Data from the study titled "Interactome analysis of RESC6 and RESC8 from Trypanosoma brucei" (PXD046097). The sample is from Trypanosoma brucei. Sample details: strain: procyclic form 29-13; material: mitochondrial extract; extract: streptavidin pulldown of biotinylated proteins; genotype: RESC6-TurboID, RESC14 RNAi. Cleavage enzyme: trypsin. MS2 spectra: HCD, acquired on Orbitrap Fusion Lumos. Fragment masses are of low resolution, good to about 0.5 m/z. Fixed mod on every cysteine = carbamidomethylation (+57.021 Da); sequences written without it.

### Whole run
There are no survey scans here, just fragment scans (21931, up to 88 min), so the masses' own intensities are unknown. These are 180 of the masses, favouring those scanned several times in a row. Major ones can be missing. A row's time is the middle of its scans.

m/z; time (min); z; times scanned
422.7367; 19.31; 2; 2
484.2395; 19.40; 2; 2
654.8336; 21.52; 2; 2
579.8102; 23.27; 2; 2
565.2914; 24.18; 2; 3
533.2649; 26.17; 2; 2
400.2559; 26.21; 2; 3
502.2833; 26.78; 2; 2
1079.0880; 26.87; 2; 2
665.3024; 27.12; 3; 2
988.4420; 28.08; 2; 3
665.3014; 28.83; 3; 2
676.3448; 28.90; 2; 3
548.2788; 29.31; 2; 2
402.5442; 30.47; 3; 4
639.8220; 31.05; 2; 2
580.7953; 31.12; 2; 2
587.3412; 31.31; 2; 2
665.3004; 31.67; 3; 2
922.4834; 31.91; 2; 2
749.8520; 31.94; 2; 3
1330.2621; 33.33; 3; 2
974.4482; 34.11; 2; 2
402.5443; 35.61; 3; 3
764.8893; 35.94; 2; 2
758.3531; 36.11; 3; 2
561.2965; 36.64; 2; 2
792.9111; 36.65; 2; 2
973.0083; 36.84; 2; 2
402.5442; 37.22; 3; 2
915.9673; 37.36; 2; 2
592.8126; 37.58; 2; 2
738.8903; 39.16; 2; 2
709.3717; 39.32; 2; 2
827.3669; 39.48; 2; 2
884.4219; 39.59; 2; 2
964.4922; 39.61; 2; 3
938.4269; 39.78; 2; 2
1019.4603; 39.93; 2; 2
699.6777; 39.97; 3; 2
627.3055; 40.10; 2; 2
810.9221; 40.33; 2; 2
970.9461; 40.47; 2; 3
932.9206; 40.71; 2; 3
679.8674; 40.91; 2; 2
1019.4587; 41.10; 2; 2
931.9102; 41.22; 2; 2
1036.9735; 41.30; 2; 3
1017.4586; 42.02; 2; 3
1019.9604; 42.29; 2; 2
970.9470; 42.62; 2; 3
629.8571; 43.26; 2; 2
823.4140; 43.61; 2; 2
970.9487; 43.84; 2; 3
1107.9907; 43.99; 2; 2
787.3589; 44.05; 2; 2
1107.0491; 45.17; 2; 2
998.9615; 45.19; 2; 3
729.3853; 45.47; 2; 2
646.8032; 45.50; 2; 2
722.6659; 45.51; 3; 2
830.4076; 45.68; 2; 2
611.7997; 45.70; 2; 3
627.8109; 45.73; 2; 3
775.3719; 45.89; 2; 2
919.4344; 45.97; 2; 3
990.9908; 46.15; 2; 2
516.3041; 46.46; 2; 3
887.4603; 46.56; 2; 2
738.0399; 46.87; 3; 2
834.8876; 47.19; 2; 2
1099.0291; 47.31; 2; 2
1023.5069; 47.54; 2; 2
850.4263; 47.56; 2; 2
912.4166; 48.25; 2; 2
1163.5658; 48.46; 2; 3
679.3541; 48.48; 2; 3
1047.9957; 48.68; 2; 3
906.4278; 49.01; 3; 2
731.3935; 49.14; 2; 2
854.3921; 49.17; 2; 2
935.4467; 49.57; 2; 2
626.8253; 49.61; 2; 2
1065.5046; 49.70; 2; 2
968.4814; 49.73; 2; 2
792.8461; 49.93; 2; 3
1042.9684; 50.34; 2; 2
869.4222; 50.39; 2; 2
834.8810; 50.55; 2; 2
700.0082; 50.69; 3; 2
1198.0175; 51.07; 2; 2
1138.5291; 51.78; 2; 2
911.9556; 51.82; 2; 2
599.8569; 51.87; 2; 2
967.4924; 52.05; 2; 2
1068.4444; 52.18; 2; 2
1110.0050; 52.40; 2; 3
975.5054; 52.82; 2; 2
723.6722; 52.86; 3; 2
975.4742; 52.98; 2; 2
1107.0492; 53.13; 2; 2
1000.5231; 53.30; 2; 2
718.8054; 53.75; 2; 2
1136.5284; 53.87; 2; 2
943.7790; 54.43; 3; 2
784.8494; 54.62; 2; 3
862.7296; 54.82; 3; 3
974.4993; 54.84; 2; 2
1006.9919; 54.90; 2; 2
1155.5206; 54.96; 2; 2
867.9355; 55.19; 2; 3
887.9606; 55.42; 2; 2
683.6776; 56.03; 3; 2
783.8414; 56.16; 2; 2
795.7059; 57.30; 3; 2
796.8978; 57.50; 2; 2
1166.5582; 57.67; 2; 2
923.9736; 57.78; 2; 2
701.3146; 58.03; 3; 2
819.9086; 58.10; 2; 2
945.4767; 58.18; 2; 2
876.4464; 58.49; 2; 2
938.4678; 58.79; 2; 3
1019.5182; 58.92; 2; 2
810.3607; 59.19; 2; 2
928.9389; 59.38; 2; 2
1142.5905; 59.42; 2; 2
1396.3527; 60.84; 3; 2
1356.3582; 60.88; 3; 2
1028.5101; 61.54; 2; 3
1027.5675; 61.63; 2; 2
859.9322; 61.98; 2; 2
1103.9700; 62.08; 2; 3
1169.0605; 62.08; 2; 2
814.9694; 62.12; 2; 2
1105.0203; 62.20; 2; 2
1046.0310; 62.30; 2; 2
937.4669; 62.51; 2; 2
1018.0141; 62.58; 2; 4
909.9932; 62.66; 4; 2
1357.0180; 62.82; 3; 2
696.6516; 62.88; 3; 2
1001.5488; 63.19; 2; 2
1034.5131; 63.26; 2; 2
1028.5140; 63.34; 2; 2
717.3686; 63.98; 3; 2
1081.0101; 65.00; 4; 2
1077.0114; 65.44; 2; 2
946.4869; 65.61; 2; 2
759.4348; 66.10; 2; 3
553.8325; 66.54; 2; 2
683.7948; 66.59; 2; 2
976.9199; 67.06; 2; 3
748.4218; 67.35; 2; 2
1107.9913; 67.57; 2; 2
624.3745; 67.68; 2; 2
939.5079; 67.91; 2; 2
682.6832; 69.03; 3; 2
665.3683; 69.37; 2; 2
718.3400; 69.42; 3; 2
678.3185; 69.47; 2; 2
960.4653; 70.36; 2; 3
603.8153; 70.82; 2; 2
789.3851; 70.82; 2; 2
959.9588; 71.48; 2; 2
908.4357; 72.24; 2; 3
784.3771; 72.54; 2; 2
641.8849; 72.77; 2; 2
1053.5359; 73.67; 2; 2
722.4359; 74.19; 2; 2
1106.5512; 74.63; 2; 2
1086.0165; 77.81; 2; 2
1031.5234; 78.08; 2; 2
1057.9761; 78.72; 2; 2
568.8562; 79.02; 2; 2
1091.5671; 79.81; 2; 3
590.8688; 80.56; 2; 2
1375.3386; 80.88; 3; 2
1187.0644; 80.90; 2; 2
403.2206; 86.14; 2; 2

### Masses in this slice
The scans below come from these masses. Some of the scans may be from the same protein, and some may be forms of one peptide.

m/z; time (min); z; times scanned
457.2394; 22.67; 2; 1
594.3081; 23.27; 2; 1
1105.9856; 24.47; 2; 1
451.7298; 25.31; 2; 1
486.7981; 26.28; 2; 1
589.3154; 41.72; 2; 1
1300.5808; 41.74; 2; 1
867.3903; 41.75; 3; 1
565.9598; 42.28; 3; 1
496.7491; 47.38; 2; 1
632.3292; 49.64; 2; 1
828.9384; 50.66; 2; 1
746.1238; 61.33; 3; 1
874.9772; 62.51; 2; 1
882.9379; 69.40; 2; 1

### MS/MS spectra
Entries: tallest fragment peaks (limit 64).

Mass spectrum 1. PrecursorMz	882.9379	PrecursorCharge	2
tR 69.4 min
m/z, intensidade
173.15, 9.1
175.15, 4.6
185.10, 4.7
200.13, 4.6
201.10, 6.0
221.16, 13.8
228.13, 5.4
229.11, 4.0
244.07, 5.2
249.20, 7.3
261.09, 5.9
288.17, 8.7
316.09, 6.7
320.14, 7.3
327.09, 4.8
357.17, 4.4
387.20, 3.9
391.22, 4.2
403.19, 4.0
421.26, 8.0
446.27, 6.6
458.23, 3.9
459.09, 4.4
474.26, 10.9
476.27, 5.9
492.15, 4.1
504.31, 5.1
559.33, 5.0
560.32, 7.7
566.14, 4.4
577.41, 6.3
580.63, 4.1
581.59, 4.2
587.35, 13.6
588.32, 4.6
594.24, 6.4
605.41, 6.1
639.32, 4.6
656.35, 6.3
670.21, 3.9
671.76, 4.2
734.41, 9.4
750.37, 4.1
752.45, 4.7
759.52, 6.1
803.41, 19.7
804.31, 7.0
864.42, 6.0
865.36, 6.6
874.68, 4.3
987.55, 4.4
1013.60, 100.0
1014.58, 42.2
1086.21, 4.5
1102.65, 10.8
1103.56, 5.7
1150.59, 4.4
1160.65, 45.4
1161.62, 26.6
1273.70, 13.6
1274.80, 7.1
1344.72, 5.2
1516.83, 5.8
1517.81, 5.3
Proposed peptide: TFGDALFPLPCEELR (firm)
Matched peaks: 1013.60 is y8; 1160.65 is y9; 1014.58 is y8 isotope; 1161.62 is y9 isotope; 803.41 is y6; 221.16 is a2; 1273.70 is y10; 587.35 is b6-H2O; 474.26 is b5-H2O; 734.41 is b7-H2O; 288.17 is b3-H2O; 421.26 is b4; 249.20 is b2; 1274.80 is y10 isotope; 804.31 is y6 isotope; 577.41 is a6; 605.41 is b6; 1516.83 is y13; 1517.81 is y13 isotope; 1344.72 is y11; 752.45 is b7; 175.15 is y1; 492.15 is b5; 403.19 is b4-H2O

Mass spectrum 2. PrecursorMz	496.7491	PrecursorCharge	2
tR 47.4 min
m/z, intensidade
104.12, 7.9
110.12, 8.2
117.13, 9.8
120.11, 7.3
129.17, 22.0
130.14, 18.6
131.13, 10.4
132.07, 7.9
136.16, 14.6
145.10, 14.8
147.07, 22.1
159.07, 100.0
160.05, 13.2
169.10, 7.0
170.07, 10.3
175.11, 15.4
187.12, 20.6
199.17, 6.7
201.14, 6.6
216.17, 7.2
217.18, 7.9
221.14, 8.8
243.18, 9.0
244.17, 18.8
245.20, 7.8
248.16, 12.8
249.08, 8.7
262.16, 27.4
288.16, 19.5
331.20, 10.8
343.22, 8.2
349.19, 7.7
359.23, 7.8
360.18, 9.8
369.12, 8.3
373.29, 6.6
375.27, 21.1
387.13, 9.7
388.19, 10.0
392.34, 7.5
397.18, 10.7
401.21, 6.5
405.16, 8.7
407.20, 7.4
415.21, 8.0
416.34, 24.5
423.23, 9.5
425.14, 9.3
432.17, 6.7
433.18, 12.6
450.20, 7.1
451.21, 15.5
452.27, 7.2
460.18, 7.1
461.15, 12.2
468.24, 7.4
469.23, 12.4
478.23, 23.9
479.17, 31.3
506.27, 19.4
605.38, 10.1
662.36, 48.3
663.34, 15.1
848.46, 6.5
Proposed peptide: SGWGVMIDK (firm)
Matched peaks: 159.07 is Imm-W; 662.36 is y6; 262.16 is y2; 147.07 is y1; 129.17 is y1-H2O; 375.27 is y3; 506.27 is y4; 244.17 is y2-H2O; 663.34 is y6 isotope; 145.10 is b2; 469.23 is b5-H2O; 331.20 is b3; 605.38 is y5; 388.19 is b4; 117.13 is a2; 360.18 is a4; 104.12 is Imm-M; 848.46 is y7

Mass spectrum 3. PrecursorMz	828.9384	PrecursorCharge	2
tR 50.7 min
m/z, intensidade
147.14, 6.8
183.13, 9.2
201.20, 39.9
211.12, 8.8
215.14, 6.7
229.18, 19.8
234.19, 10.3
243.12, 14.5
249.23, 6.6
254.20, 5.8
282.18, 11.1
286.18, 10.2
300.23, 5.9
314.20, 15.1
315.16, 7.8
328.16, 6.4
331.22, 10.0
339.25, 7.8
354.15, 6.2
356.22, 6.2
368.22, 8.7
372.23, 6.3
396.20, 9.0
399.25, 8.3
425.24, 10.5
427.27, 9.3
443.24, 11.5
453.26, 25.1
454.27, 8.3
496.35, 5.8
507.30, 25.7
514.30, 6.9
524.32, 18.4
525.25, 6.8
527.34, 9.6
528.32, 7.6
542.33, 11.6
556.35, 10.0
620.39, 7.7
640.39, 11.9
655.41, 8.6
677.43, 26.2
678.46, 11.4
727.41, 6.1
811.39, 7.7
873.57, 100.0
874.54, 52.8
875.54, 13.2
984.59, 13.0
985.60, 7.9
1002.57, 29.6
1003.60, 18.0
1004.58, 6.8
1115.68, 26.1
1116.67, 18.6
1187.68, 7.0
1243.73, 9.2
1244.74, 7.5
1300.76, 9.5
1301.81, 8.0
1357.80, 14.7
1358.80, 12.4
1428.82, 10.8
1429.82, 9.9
Proposed peptide: EVAGGGALEPVGLCISK (firm)
Matched peaks: 873.57 is y8; 874.54 is y8 isotope; 201.20 is a2; 1002.57 is y9; 677.43 is y6; 1115.68 is y10; 507.30 is y4; 453.26 is b6-H2O; 229.18 is b2; 1116.67 is y10 isotope; 524.32 is b7-H2O; 1003.60 is y9 isotope; 1357.80 is y14; 984.59 is y9-H2O; 1358.80 is y14 isotope; 542.33 is b7; 443.24 is a6; 678.46 is y6 isotope; 282.18 is b3-H2O; 1428.82 is y15; 234.19 is y2; 1429.82 is y15 isotope; 1300.76 is y13; 1243.73 is y12; 396.20 is b5-H2O; 211.12 is b2-H2O; 655.41 is b8; 454.27 is b6-H2O isotope; 1301.81 is y13 isotope; 339.25 is b4-H2O; 620.39 is y5; 1244.74 is y12 isotope; 514.30 is a7; 147.14 is y1; 300.23 is b3

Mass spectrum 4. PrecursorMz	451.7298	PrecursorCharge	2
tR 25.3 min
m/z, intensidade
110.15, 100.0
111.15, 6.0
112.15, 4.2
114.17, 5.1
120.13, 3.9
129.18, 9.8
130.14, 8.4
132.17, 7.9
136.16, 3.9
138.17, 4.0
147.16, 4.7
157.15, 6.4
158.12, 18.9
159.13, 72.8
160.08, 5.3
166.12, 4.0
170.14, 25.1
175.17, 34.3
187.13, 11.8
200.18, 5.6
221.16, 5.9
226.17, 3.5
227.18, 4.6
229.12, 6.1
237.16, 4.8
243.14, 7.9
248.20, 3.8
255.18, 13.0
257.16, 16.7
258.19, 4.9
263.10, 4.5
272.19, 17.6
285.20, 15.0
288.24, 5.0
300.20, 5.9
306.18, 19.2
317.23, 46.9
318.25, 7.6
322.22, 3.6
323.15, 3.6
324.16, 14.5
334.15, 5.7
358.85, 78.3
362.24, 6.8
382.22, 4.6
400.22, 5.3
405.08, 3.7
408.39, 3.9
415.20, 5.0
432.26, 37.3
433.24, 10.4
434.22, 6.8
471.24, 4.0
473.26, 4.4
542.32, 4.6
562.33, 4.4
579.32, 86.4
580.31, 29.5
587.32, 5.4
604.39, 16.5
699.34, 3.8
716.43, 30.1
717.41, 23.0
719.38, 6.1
Proposed peptide: SVHFDAAR (firm)
Matched peaks: 110.15 is Imm-H; 579.32 is y5; 358.85 is y6^2+; 159.13 is a2; 317.23 is y3; 432.26 is y4; 175.17 is y1; 716.43 is y6; 580.31 is y5 isotope; 170.14 is b2-NH3; 306.18 is b3-H2O; 158.12 is y1-NH3; 324.16 is b3; 187.13 is b2; 433.24 is y4 isotope; 157.15 is y1-H2O; 229.12 is y2-NH3; 300.20 is y3-NH3; 415.20 is y4-NH3; 562.33 is y5-NH3; 471.24 is b4; 120.13 is Imm-F; 699.34 is y6-NH3

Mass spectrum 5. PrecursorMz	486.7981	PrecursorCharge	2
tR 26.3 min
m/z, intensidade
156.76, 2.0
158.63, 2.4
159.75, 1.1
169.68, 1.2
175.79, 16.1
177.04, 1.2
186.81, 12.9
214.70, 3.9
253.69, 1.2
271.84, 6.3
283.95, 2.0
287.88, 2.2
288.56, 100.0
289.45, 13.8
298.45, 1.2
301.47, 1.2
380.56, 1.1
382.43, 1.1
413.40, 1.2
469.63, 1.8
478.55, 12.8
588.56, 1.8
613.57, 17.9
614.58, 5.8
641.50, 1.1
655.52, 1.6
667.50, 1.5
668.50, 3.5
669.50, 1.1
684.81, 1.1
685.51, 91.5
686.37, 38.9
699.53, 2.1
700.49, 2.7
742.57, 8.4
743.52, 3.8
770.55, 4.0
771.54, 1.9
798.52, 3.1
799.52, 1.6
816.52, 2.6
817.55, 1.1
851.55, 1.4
Proposed peptide: none found

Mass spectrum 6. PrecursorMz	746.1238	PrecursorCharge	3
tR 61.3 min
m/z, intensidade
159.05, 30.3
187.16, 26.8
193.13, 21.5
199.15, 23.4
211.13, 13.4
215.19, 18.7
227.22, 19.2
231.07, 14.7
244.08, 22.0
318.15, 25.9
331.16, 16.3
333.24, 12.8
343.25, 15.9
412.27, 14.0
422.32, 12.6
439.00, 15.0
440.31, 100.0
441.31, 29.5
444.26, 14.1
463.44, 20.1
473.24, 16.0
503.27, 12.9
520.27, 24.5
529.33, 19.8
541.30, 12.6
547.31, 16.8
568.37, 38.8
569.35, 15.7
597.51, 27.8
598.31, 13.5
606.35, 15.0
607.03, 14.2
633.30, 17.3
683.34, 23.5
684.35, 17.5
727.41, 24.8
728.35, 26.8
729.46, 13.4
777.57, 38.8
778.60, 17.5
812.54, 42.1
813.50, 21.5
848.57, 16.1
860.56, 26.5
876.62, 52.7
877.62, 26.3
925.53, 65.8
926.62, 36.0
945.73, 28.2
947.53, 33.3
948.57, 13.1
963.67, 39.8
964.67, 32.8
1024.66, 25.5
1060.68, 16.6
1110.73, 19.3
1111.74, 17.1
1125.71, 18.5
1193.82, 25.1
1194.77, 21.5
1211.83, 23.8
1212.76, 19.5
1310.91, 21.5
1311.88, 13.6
Proposed peptide: LIIRPIAVSFTVLEDKPPVK picked at isotope +1 (firm)
Matched peaks: 440.31 is y4; 925.53 is y8; 876.62 is b8; 812.54 is y7; 963.67 is b9; 568.37 is y5; 777.57 is b7; 926.62 is y8 isotope; 947.53 is b17^2+; 441.31 is y4 isotope; 945.73 is b9-H2O; 597.51 is b11-H2O^2+; 877.62 is b8 isotope; 1024.66 is y9; 1211.83 is b11; 683.34 is y6; 199.15 is a2; 1310.91 is b12; 813.50 is y7 isotope; 463.44 is y8^2+; 1212.76 is b11 isotope; 1110.73 is b10; 227.22 is b2; 1125.71 is y10; 778.60 is b7 isotope; 1111.74 is b10 isotope; 343.25 is y3; 569.35 is y5 isotope; 606.35 is b11^2+; 439.00 is b8^2+; 1311.88 is b12 isotope; 422.32 is y4-H2O

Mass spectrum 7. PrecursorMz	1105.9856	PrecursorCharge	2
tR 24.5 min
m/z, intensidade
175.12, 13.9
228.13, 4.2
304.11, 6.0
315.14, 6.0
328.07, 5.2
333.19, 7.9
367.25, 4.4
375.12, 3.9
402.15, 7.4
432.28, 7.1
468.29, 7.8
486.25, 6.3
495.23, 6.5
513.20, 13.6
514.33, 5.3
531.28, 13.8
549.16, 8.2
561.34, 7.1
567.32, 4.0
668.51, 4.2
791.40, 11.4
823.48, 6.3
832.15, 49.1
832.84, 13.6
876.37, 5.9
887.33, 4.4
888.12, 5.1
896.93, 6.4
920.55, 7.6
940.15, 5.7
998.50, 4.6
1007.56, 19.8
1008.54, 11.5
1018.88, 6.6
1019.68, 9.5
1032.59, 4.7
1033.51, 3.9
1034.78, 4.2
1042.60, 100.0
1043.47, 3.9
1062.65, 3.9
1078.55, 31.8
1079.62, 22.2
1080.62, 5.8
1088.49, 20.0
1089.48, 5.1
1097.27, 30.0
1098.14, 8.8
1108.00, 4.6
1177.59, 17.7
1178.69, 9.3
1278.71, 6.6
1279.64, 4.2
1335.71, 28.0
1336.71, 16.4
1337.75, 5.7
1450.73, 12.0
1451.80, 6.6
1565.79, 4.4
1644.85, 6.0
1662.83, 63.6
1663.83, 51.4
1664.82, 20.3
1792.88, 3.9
Proposed peptide: SSGTSEPDDGTVASETEEKER (firm)
Matched peaks: 1662.83 is y15; 1663.83 is y15 isotope; 832.15 is y15^2+; 1078.55 is y9; 1097.27 is p-H2O^2+; 1335.71 is y12; 1079.62 is y9 isotope; 1007.56 is y8; 1177.59 is y10; 1336.71 is y12 isotope; 175.12 is b2 or y1; 531.28 is b6-H2O; 1450.73 is y13; 1008.54 is y8 isotope; 791.40 is y6; 1178.69 is y10 isotope; 549.16 is b6; 333.19 is b4; 920.55 is y7; 402.15 is b5-H2O; 561.34 is y4; 432.28 is y3; 1451.80 is y13 isotope; 1278.71 is y11; 315.14 is b4-H2O; 1644.85 is y15-H2O; 304.11 is y2; 876.37 is b9; 940.15 is y17^2+; 1565.79 is y14; 668.51 is y12^2+; 1279.64 is y11 isotope; 1062.65 is y20^2+

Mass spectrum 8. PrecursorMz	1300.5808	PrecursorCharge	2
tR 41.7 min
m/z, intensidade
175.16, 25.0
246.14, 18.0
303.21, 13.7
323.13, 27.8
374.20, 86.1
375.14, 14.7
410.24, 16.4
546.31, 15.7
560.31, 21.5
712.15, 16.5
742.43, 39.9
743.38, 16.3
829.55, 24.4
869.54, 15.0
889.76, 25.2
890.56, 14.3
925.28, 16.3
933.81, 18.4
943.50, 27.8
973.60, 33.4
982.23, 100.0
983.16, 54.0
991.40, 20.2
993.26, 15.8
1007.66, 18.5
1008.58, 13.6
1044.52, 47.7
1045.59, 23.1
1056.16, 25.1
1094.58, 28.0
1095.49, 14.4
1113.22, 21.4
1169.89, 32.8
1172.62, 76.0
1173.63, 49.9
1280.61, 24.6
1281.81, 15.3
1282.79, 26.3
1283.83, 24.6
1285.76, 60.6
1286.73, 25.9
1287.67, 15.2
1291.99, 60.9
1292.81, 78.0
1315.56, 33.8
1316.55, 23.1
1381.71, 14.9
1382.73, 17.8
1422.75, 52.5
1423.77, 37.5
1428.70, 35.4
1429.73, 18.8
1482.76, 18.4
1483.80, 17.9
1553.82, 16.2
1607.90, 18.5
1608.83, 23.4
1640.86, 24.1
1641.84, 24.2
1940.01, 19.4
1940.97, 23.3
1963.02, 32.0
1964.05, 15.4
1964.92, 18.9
Proposed peptide: FDLDEDEEGQHIQTNSPVGDAGAR (firm)
Matched peaks: 982.23 is y19-H2O^2+; 374.20 is y4; 1172.62 is y12; 1291.99 is p-H2O^2+; 1285.76 is y13; 1422.75 is y14; 1173.63 is y12 isotope; 1044.52 is y11; 742.43 is y8; 1423.77 is y14 isotope; 1428.70 is b12; 1315.56 is b11; 1169.89 is y22^2+; 943.50 is y10; 1286.73 is y13 isotope; 175.16 is y1; 829.55 is y9; 1316.55 is b11 isotope; 1045.59 is y11 isotope; 1113.22 is y21^2+; 1429.73 is b12 isotope; 1607.90 is y16; 933.81 is y18^2+; 246.14 is y2; 712.15 is y14^2+; 743.38 is y8 isotope; 546.31 is y6; 375.14 is y4 isotope; 303.21 is y3

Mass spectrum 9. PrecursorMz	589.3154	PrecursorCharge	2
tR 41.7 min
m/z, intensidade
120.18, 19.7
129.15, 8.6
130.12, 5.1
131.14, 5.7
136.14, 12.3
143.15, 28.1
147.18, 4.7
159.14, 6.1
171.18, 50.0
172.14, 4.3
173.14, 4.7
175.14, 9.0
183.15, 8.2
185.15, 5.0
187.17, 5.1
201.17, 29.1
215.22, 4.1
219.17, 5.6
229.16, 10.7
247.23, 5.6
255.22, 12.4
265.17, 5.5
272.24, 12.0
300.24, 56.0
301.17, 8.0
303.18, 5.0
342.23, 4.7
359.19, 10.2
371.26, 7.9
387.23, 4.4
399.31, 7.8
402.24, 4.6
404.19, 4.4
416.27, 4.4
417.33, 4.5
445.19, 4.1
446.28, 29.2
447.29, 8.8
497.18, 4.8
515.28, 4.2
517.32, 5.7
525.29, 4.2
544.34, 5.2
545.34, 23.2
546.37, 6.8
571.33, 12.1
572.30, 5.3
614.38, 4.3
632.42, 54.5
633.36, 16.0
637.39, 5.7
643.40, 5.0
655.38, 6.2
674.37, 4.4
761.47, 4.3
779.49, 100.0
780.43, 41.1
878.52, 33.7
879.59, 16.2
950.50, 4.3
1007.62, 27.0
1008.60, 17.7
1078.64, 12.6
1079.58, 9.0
Proposed peptide: VAEVFSVSSPR (firm)
Matched peaks: 779.49 is y7; 300.24 is b3; 632.42 is y6; 171.18 is b2; 780.43 is y7 isotope; 878.52 is y8; 446.28 is y4; 143.15 is a2; 1007.62 is y9; 545.34 is y5; 120.18 is Imm-F; 1008.60 is y9 isotope; 879.59 is y8 isotope; 1078.64 is y10; 255.22 is y2-NH3; 272.24 is y2 or a3; 359.19 is y3; 175.14 is y1; 1079.58 is y10 isotope; 447.29 is y4 isotope; 371.26 is a4; 399.31 is b4; 546.37 is b5; 342.23 is y3-NH3; 614.38 is y6-H2O; 761.47 is y7-H2O

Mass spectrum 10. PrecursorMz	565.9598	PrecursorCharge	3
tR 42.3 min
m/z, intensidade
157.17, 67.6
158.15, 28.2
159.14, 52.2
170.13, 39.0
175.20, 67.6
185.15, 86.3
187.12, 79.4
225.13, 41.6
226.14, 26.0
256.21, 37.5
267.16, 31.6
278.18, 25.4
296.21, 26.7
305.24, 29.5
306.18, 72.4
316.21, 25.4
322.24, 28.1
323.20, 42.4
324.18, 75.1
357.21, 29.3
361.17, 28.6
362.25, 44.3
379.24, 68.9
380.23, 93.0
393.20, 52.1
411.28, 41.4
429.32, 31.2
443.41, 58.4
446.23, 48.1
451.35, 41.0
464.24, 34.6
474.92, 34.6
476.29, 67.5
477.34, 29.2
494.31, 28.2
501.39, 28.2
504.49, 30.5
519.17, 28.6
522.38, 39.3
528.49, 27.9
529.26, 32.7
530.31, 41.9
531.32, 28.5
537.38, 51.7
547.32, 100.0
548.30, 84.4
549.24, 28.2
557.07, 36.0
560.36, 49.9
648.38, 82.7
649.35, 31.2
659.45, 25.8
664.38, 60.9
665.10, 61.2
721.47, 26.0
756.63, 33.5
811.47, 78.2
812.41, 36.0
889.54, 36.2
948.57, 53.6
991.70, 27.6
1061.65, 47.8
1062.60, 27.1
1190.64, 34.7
Proposed peptide: LAALHELHYGDAVMR (firm)
Matched peaks: 185.15 is b2; 648.38 is y6; 811.47 is y7; 306.18 is y2; 175.20 is y1; 157.17 is a2 or y1-H2O; 476.29 is y4; 664.38 is y11^2+; 443.41 is b8^2+ or y11^3+; 948.57 is y8; 560.36 is p-H2O^3+; 1061.65 is y9; 256.21 is b3; 812.41 is y7 isotope; 1190.64 is y10; 474.92 is y8^2+; 756.63 is y13^2+; 649.35 is y6 isotope; 477.34 is y4 isotope; 528.49 is y14^3+; 1062.60 is y9 isotope; 296.21 is y5^2+ or b8^3+

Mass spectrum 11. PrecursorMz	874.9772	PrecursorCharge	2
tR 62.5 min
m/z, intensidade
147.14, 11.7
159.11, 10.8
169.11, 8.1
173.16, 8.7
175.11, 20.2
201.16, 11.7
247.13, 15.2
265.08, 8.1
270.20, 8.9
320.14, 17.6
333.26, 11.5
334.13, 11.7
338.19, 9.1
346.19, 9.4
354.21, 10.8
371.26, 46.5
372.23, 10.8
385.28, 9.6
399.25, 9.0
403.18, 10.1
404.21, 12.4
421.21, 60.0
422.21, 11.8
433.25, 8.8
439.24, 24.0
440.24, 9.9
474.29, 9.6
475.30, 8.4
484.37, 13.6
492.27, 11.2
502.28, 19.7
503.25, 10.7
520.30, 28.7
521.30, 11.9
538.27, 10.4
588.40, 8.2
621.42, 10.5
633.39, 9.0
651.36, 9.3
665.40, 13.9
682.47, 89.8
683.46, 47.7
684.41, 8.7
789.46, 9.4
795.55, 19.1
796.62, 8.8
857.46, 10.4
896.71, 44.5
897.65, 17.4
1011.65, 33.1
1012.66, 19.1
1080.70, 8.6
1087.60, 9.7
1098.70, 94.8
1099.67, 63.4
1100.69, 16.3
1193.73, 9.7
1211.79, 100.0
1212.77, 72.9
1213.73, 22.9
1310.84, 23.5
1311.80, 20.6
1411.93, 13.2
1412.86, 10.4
Proposed peptide: SSYTVLSDTLPTLPVR (firm)
Matched peaks: 1211.79 is y11; 1098.70 is y10; 682.47 is y6; 1212.77 is y11 isotope; 1099.67 is y10 isotope; 421.21 is b4-H2O; 683.46 is y6 isotope; 371.26 is y3; 896.71 is y8; 1011.65 is y9; 520.30 is b5-H2O; 439.24 is b4; 1310.84 is y12; 1311.80 is y12 isotope; 175.11 is b2 or y1; 1012.66 is y9 isotope; 795.55 is y7; 320.14 is b3-H2O; 897.65 is y8 isotope; 665.40 is y6-NH3; 484.37 is y4; 1411.93 is y13; 521.30 is b5-H2O isotope; 422.21 is b4-H2O isotope; 147.14 is a2; 372.23 is y3 isotope; 1412.86 is y13 isotope; 538.27 is b5; 440.24 is b4 isotope; 1193.73 is y11-H2O; 651.36 is b6; 338.19 is b3; 633.39 is b6-H2O; 796.62 is y7 isotope; 1080.70 is y10-H2O

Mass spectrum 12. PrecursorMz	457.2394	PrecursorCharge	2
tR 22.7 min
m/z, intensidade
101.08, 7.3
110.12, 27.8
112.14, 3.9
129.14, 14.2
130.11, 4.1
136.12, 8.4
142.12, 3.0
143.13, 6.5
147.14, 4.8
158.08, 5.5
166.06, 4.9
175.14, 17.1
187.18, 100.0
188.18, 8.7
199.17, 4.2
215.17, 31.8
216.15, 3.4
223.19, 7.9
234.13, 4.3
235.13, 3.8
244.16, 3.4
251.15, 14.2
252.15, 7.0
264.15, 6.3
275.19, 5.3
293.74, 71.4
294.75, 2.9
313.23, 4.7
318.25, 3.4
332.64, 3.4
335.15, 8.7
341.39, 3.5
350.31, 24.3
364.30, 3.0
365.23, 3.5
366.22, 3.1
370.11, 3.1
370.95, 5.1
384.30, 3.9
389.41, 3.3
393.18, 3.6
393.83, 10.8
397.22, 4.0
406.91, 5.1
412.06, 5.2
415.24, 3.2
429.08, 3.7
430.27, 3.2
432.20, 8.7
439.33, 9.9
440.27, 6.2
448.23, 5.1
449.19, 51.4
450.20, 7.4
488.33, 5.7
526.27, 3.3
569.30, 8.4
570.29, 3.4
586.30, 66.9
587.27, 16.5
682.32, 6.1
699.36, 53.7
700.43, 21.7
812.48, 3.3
Proposed peptide: TLLHNCR (firm)
Matched peaks: 187.18 is a2; 293.74 is y4^2+; 586.30 is y4; 699.36 is y5; 449.19 is y3; 215.17 is b2; 110.12 is Imm-H; 350.31 is y5^2+; 700.43 is y5 isotope; 175.14 is y1; 587.27 is y4 isotope; 432.20 is y3-NH3; 335.15 is y2; 569.30 is y4-NH3; 450.20 is y3 isotope; 682.32 is y5-NH3; 158.08 is y1-NH3; 570.29 is y4-NH3 isotope; 812.48 is y6

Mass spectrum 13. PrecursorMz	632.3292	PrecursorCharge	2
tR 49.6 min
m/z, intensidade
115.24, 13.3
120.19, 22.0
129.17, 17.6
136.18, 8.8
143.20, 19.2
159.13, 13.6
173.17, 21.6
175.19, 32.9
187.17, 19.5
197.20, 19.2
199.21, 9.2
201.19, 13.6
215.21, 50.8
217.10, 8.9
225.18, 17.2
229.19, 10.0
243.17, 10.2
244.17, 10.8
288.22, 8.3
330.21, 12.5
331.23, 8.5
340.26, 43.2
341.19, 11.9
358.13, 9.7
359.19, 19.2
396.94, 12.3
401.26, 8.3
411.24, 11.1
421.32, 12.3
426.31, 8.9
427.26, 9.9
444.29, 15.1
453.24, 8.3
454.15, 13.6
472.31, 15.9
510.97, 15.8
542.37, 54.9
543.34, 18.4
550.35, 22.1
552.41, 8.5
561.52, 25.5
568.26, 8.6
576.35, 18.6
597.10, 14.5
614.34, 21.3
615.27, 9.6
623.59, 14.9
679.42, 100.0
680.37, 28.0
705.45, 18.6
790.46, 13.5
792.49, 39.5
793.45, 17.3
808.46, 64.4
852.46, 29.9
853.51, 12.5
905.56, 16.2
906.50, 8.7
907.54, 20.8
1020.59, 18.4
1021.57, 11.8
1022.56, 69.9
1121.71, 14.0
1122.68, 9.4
Proposed peptide: AATDLLHGFYR (firm)
Matched peaks: 679.42 is y5; 542.37 is y4; 340.26 is y5^2+; 792.49 is y6; 175.19 is y1; 680.37 is y5 isotope; 561.52 is y9^2+; 120.19 is Imm-F; 359.19 is b4; 143.20 is b2; 1020.59 is y8; 543.34 is y4 isotope; 793.45 is y6 isotope; 905.56 is y7; 472.31 is b5; 510.97 is y8^2+; 623.59 is p-H2O^2+; 597.10 is y10^2+; 1121.71 is y9; 115.24 is a2; 396.94 is y6^2+; 1021.57 is y8 isotope; 244.17 is b3; 1122.68 is y9 isotope; 136.18 is Imm-Y; 906.50 is y7 isotope

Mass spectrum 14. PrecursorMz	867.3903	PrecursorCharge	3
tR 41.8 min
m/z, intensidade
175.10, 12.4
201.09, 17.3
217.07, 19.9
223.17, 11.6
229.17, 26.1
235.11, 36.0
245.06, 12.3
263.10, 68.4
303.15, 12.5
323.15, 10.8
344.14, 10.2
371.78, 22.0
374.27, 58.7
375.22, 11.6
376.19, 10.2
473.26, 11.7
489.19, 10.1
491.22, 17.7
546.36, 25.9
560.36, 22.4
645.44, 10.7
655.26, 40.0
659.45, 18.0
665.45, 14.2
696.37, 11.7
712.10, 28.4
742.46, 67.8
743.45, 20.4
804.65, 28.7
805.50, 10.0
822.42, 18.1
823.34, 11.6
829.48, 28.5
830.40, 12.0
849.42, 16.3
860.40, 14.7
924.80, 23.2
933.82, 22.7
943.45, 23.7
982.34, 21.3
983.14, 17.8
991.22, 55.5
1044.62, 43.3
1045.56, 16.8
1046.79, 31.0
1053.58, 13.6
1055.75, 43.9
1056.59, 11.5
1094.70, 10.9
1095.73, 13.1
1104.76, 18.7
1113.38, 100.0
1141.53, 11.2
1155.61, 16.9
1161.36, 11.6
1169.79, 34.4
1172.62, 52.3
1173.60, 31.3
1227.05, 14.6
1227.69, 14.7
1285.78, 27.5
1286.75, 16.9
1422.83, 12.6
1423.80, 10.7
Same neutral mass as scan 8, at another charge and at about the same time. The peaks in common include that scan's y11, y12, y13, y14, y14^2+, y18^2+, y21^2+ and y22^2+.
Proposed peptide: FDLDEDEEGQHIQTNSPVGDAGAR (firm)
Matched peaks: 1113.38 is y21^2+; 263.10 is b2; 742.46 is y8; 374.27 is y4; 991.22 is y19^2+; 1172.62 is y12; 1055.75 is y20^2+; 1044.62 is y11; 235.11 is a2; 1169.79 is y22^2+; 1173.60 is y12 isotope; 804.65 is y16^2+; 829.48 is y9; 712.10 is y14^2+; 1285.78 is y13; 229.17 is y2-NH3; 546.36 is y6; 943.45 is y10; 933.82 is y18^2+; 371.78 is y8^2+; 743.45 is y8 isotope; 491.22 is b4; 1155.61 is y12-NH3; 1286.75 is y13 isotope; 1045.56 is y11 isotope; 1227.05 is y23^2+; 1422.83 is y14; 303.15 is y3; 175.10 is y1; 245.06 is b2-H2O or y5^2+; 830.40 is y9 isotope; 473.26 is b4-H2O; 375.22 is y4 isotope; 645.44 is y7; 1423.80 is y14 isotope; 489.19 is y5

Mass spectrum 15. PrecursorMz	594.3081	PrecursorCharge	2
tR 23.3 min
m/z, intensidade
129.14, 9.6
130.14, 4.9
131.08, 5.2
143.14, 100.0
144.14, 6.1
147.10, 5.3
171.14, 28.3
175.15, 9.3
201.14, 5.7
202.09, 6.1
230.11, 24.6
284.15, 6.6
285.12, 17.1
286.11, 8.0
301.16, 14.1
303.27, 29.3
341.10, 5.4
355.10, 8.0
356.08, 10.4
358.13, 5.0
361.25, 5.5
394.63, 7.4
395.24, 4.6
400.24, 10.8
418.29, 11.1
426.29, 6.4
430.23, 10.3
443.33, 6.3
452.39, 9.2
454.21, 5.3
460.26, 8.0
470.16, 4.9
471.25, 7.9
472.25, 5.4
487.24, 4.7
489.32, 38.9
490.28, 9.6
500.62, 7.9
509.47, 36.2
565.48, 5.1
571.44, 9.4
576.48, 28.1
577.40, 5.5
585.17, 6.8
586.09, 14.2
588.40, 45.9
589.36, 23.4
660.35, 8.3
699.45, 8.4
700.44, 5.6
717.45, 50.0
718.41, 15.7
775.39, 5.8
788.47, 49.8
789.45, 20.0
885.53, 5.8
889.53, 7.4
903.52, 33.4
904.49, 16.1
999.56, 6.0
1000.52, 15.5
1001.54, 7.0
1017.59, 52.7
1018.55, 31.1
Proposed peptide: GINDAEVADRK (firm)
Matched peaks: 143.14 is a2; 1017.59 is y9; 717.45 is y6; 788.47 is y7; 588.40 is y5; 489.32 is y4; 509.47 is y9^2+; 903.52 is y8; 1018.55 is y9 isotope; 303.27 is y2; 171.14 is b2; 589.36 is y5 isotope; 789.45 is y7 isotope; 285.12 is b3; 904.49 is y8 isotope; 718.41 is y6 isotope; 1000.52 is y9-NH3; 418.29 is y3; 400.24 is b4; 129.14 is y1-H2O; 490.28 is y4 isotope; 571.44 is y5-NH3; 452.39 is y8^2+; 699.45 is b7 or y6-H2O; 471.25 is b5; 1001.54 is y9-NH3 isotope; 999.56 is y9-H2O; 454.21 is b5-NH3; 147.10 is y1

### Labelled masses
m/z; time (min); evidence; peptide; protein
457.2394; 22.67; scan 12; TLLHNCR; Uncharacterized protein (Q38BP8)
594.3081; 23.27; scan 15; GINDAEVADRK; Uncharacterized protein (Q38BP8)
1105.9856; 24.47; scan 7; SSGTSEPDDGTVASETEEKER; Uncharacterized protein (Q38BP8)
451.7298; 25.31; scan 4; SVHFDAAR; Uncharacterized protein (Q38BP8)
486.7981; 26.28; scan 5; unknown; -
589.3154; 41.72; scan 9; VAEVFSVSSPR; Uncharacterized protein (Q38BP8)
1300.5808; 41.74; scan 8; FDLDEDEEGQHIQTNSPVGDAGAR; Uncharacterized protein (Q38BP8)
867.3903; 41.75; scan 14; FDLDEDEEGQHIQTNSPVGDAGAR; Uncharacterized protein (Q38BP8)
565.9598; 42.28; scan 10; LAALHELHYGDAVMR; Uncharacterized protein (Q38BP8)
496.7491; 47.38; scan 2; SGWGVMIDK; Uncharacterized protein (Q38BP8)
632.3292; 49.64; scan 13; AATDLLHGFYR; Uncharacterized protein (Q38BP8)
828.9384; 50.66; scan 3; EVAGGGALEPVGLCISK; Uncharacterized protein (Q38BP8)
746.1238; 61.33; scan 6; LIIRPIAVSFTVLEDKPPVK picked at isotope +1; Uncharacterized protein (Q38BP8)
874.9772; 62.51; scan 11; SSYTVLSDTLPTLPVR; 28H13.415
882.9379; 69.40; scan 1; TFGDALFPLPCEELR; 28H13.415

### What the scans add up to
- Scans 1 and 11: 2 peptides of Enoyl-CoA hydratase/Enoyl-CoA isomerase/3-hydroxyacyl-CoA dehydrogenase, putative (28H13.415, Q586V7). These scans cover residues 325-340 and 775-789 of its 803 residues.
- Scans 2, 3, 4, 6, 7, 8, 9, 10, 12, 13, 14 and 15: 11 peptides of Uncharacterized protein (Tb10.70.3940, Q38BP8). These scans cover residues 192-206, 546-556, 763-790, 1182-1192, 1214-1220, 1225-1235, 1303-1311, 1543-1563, 1625-1641 and 1692-1715 of its 1802 residues.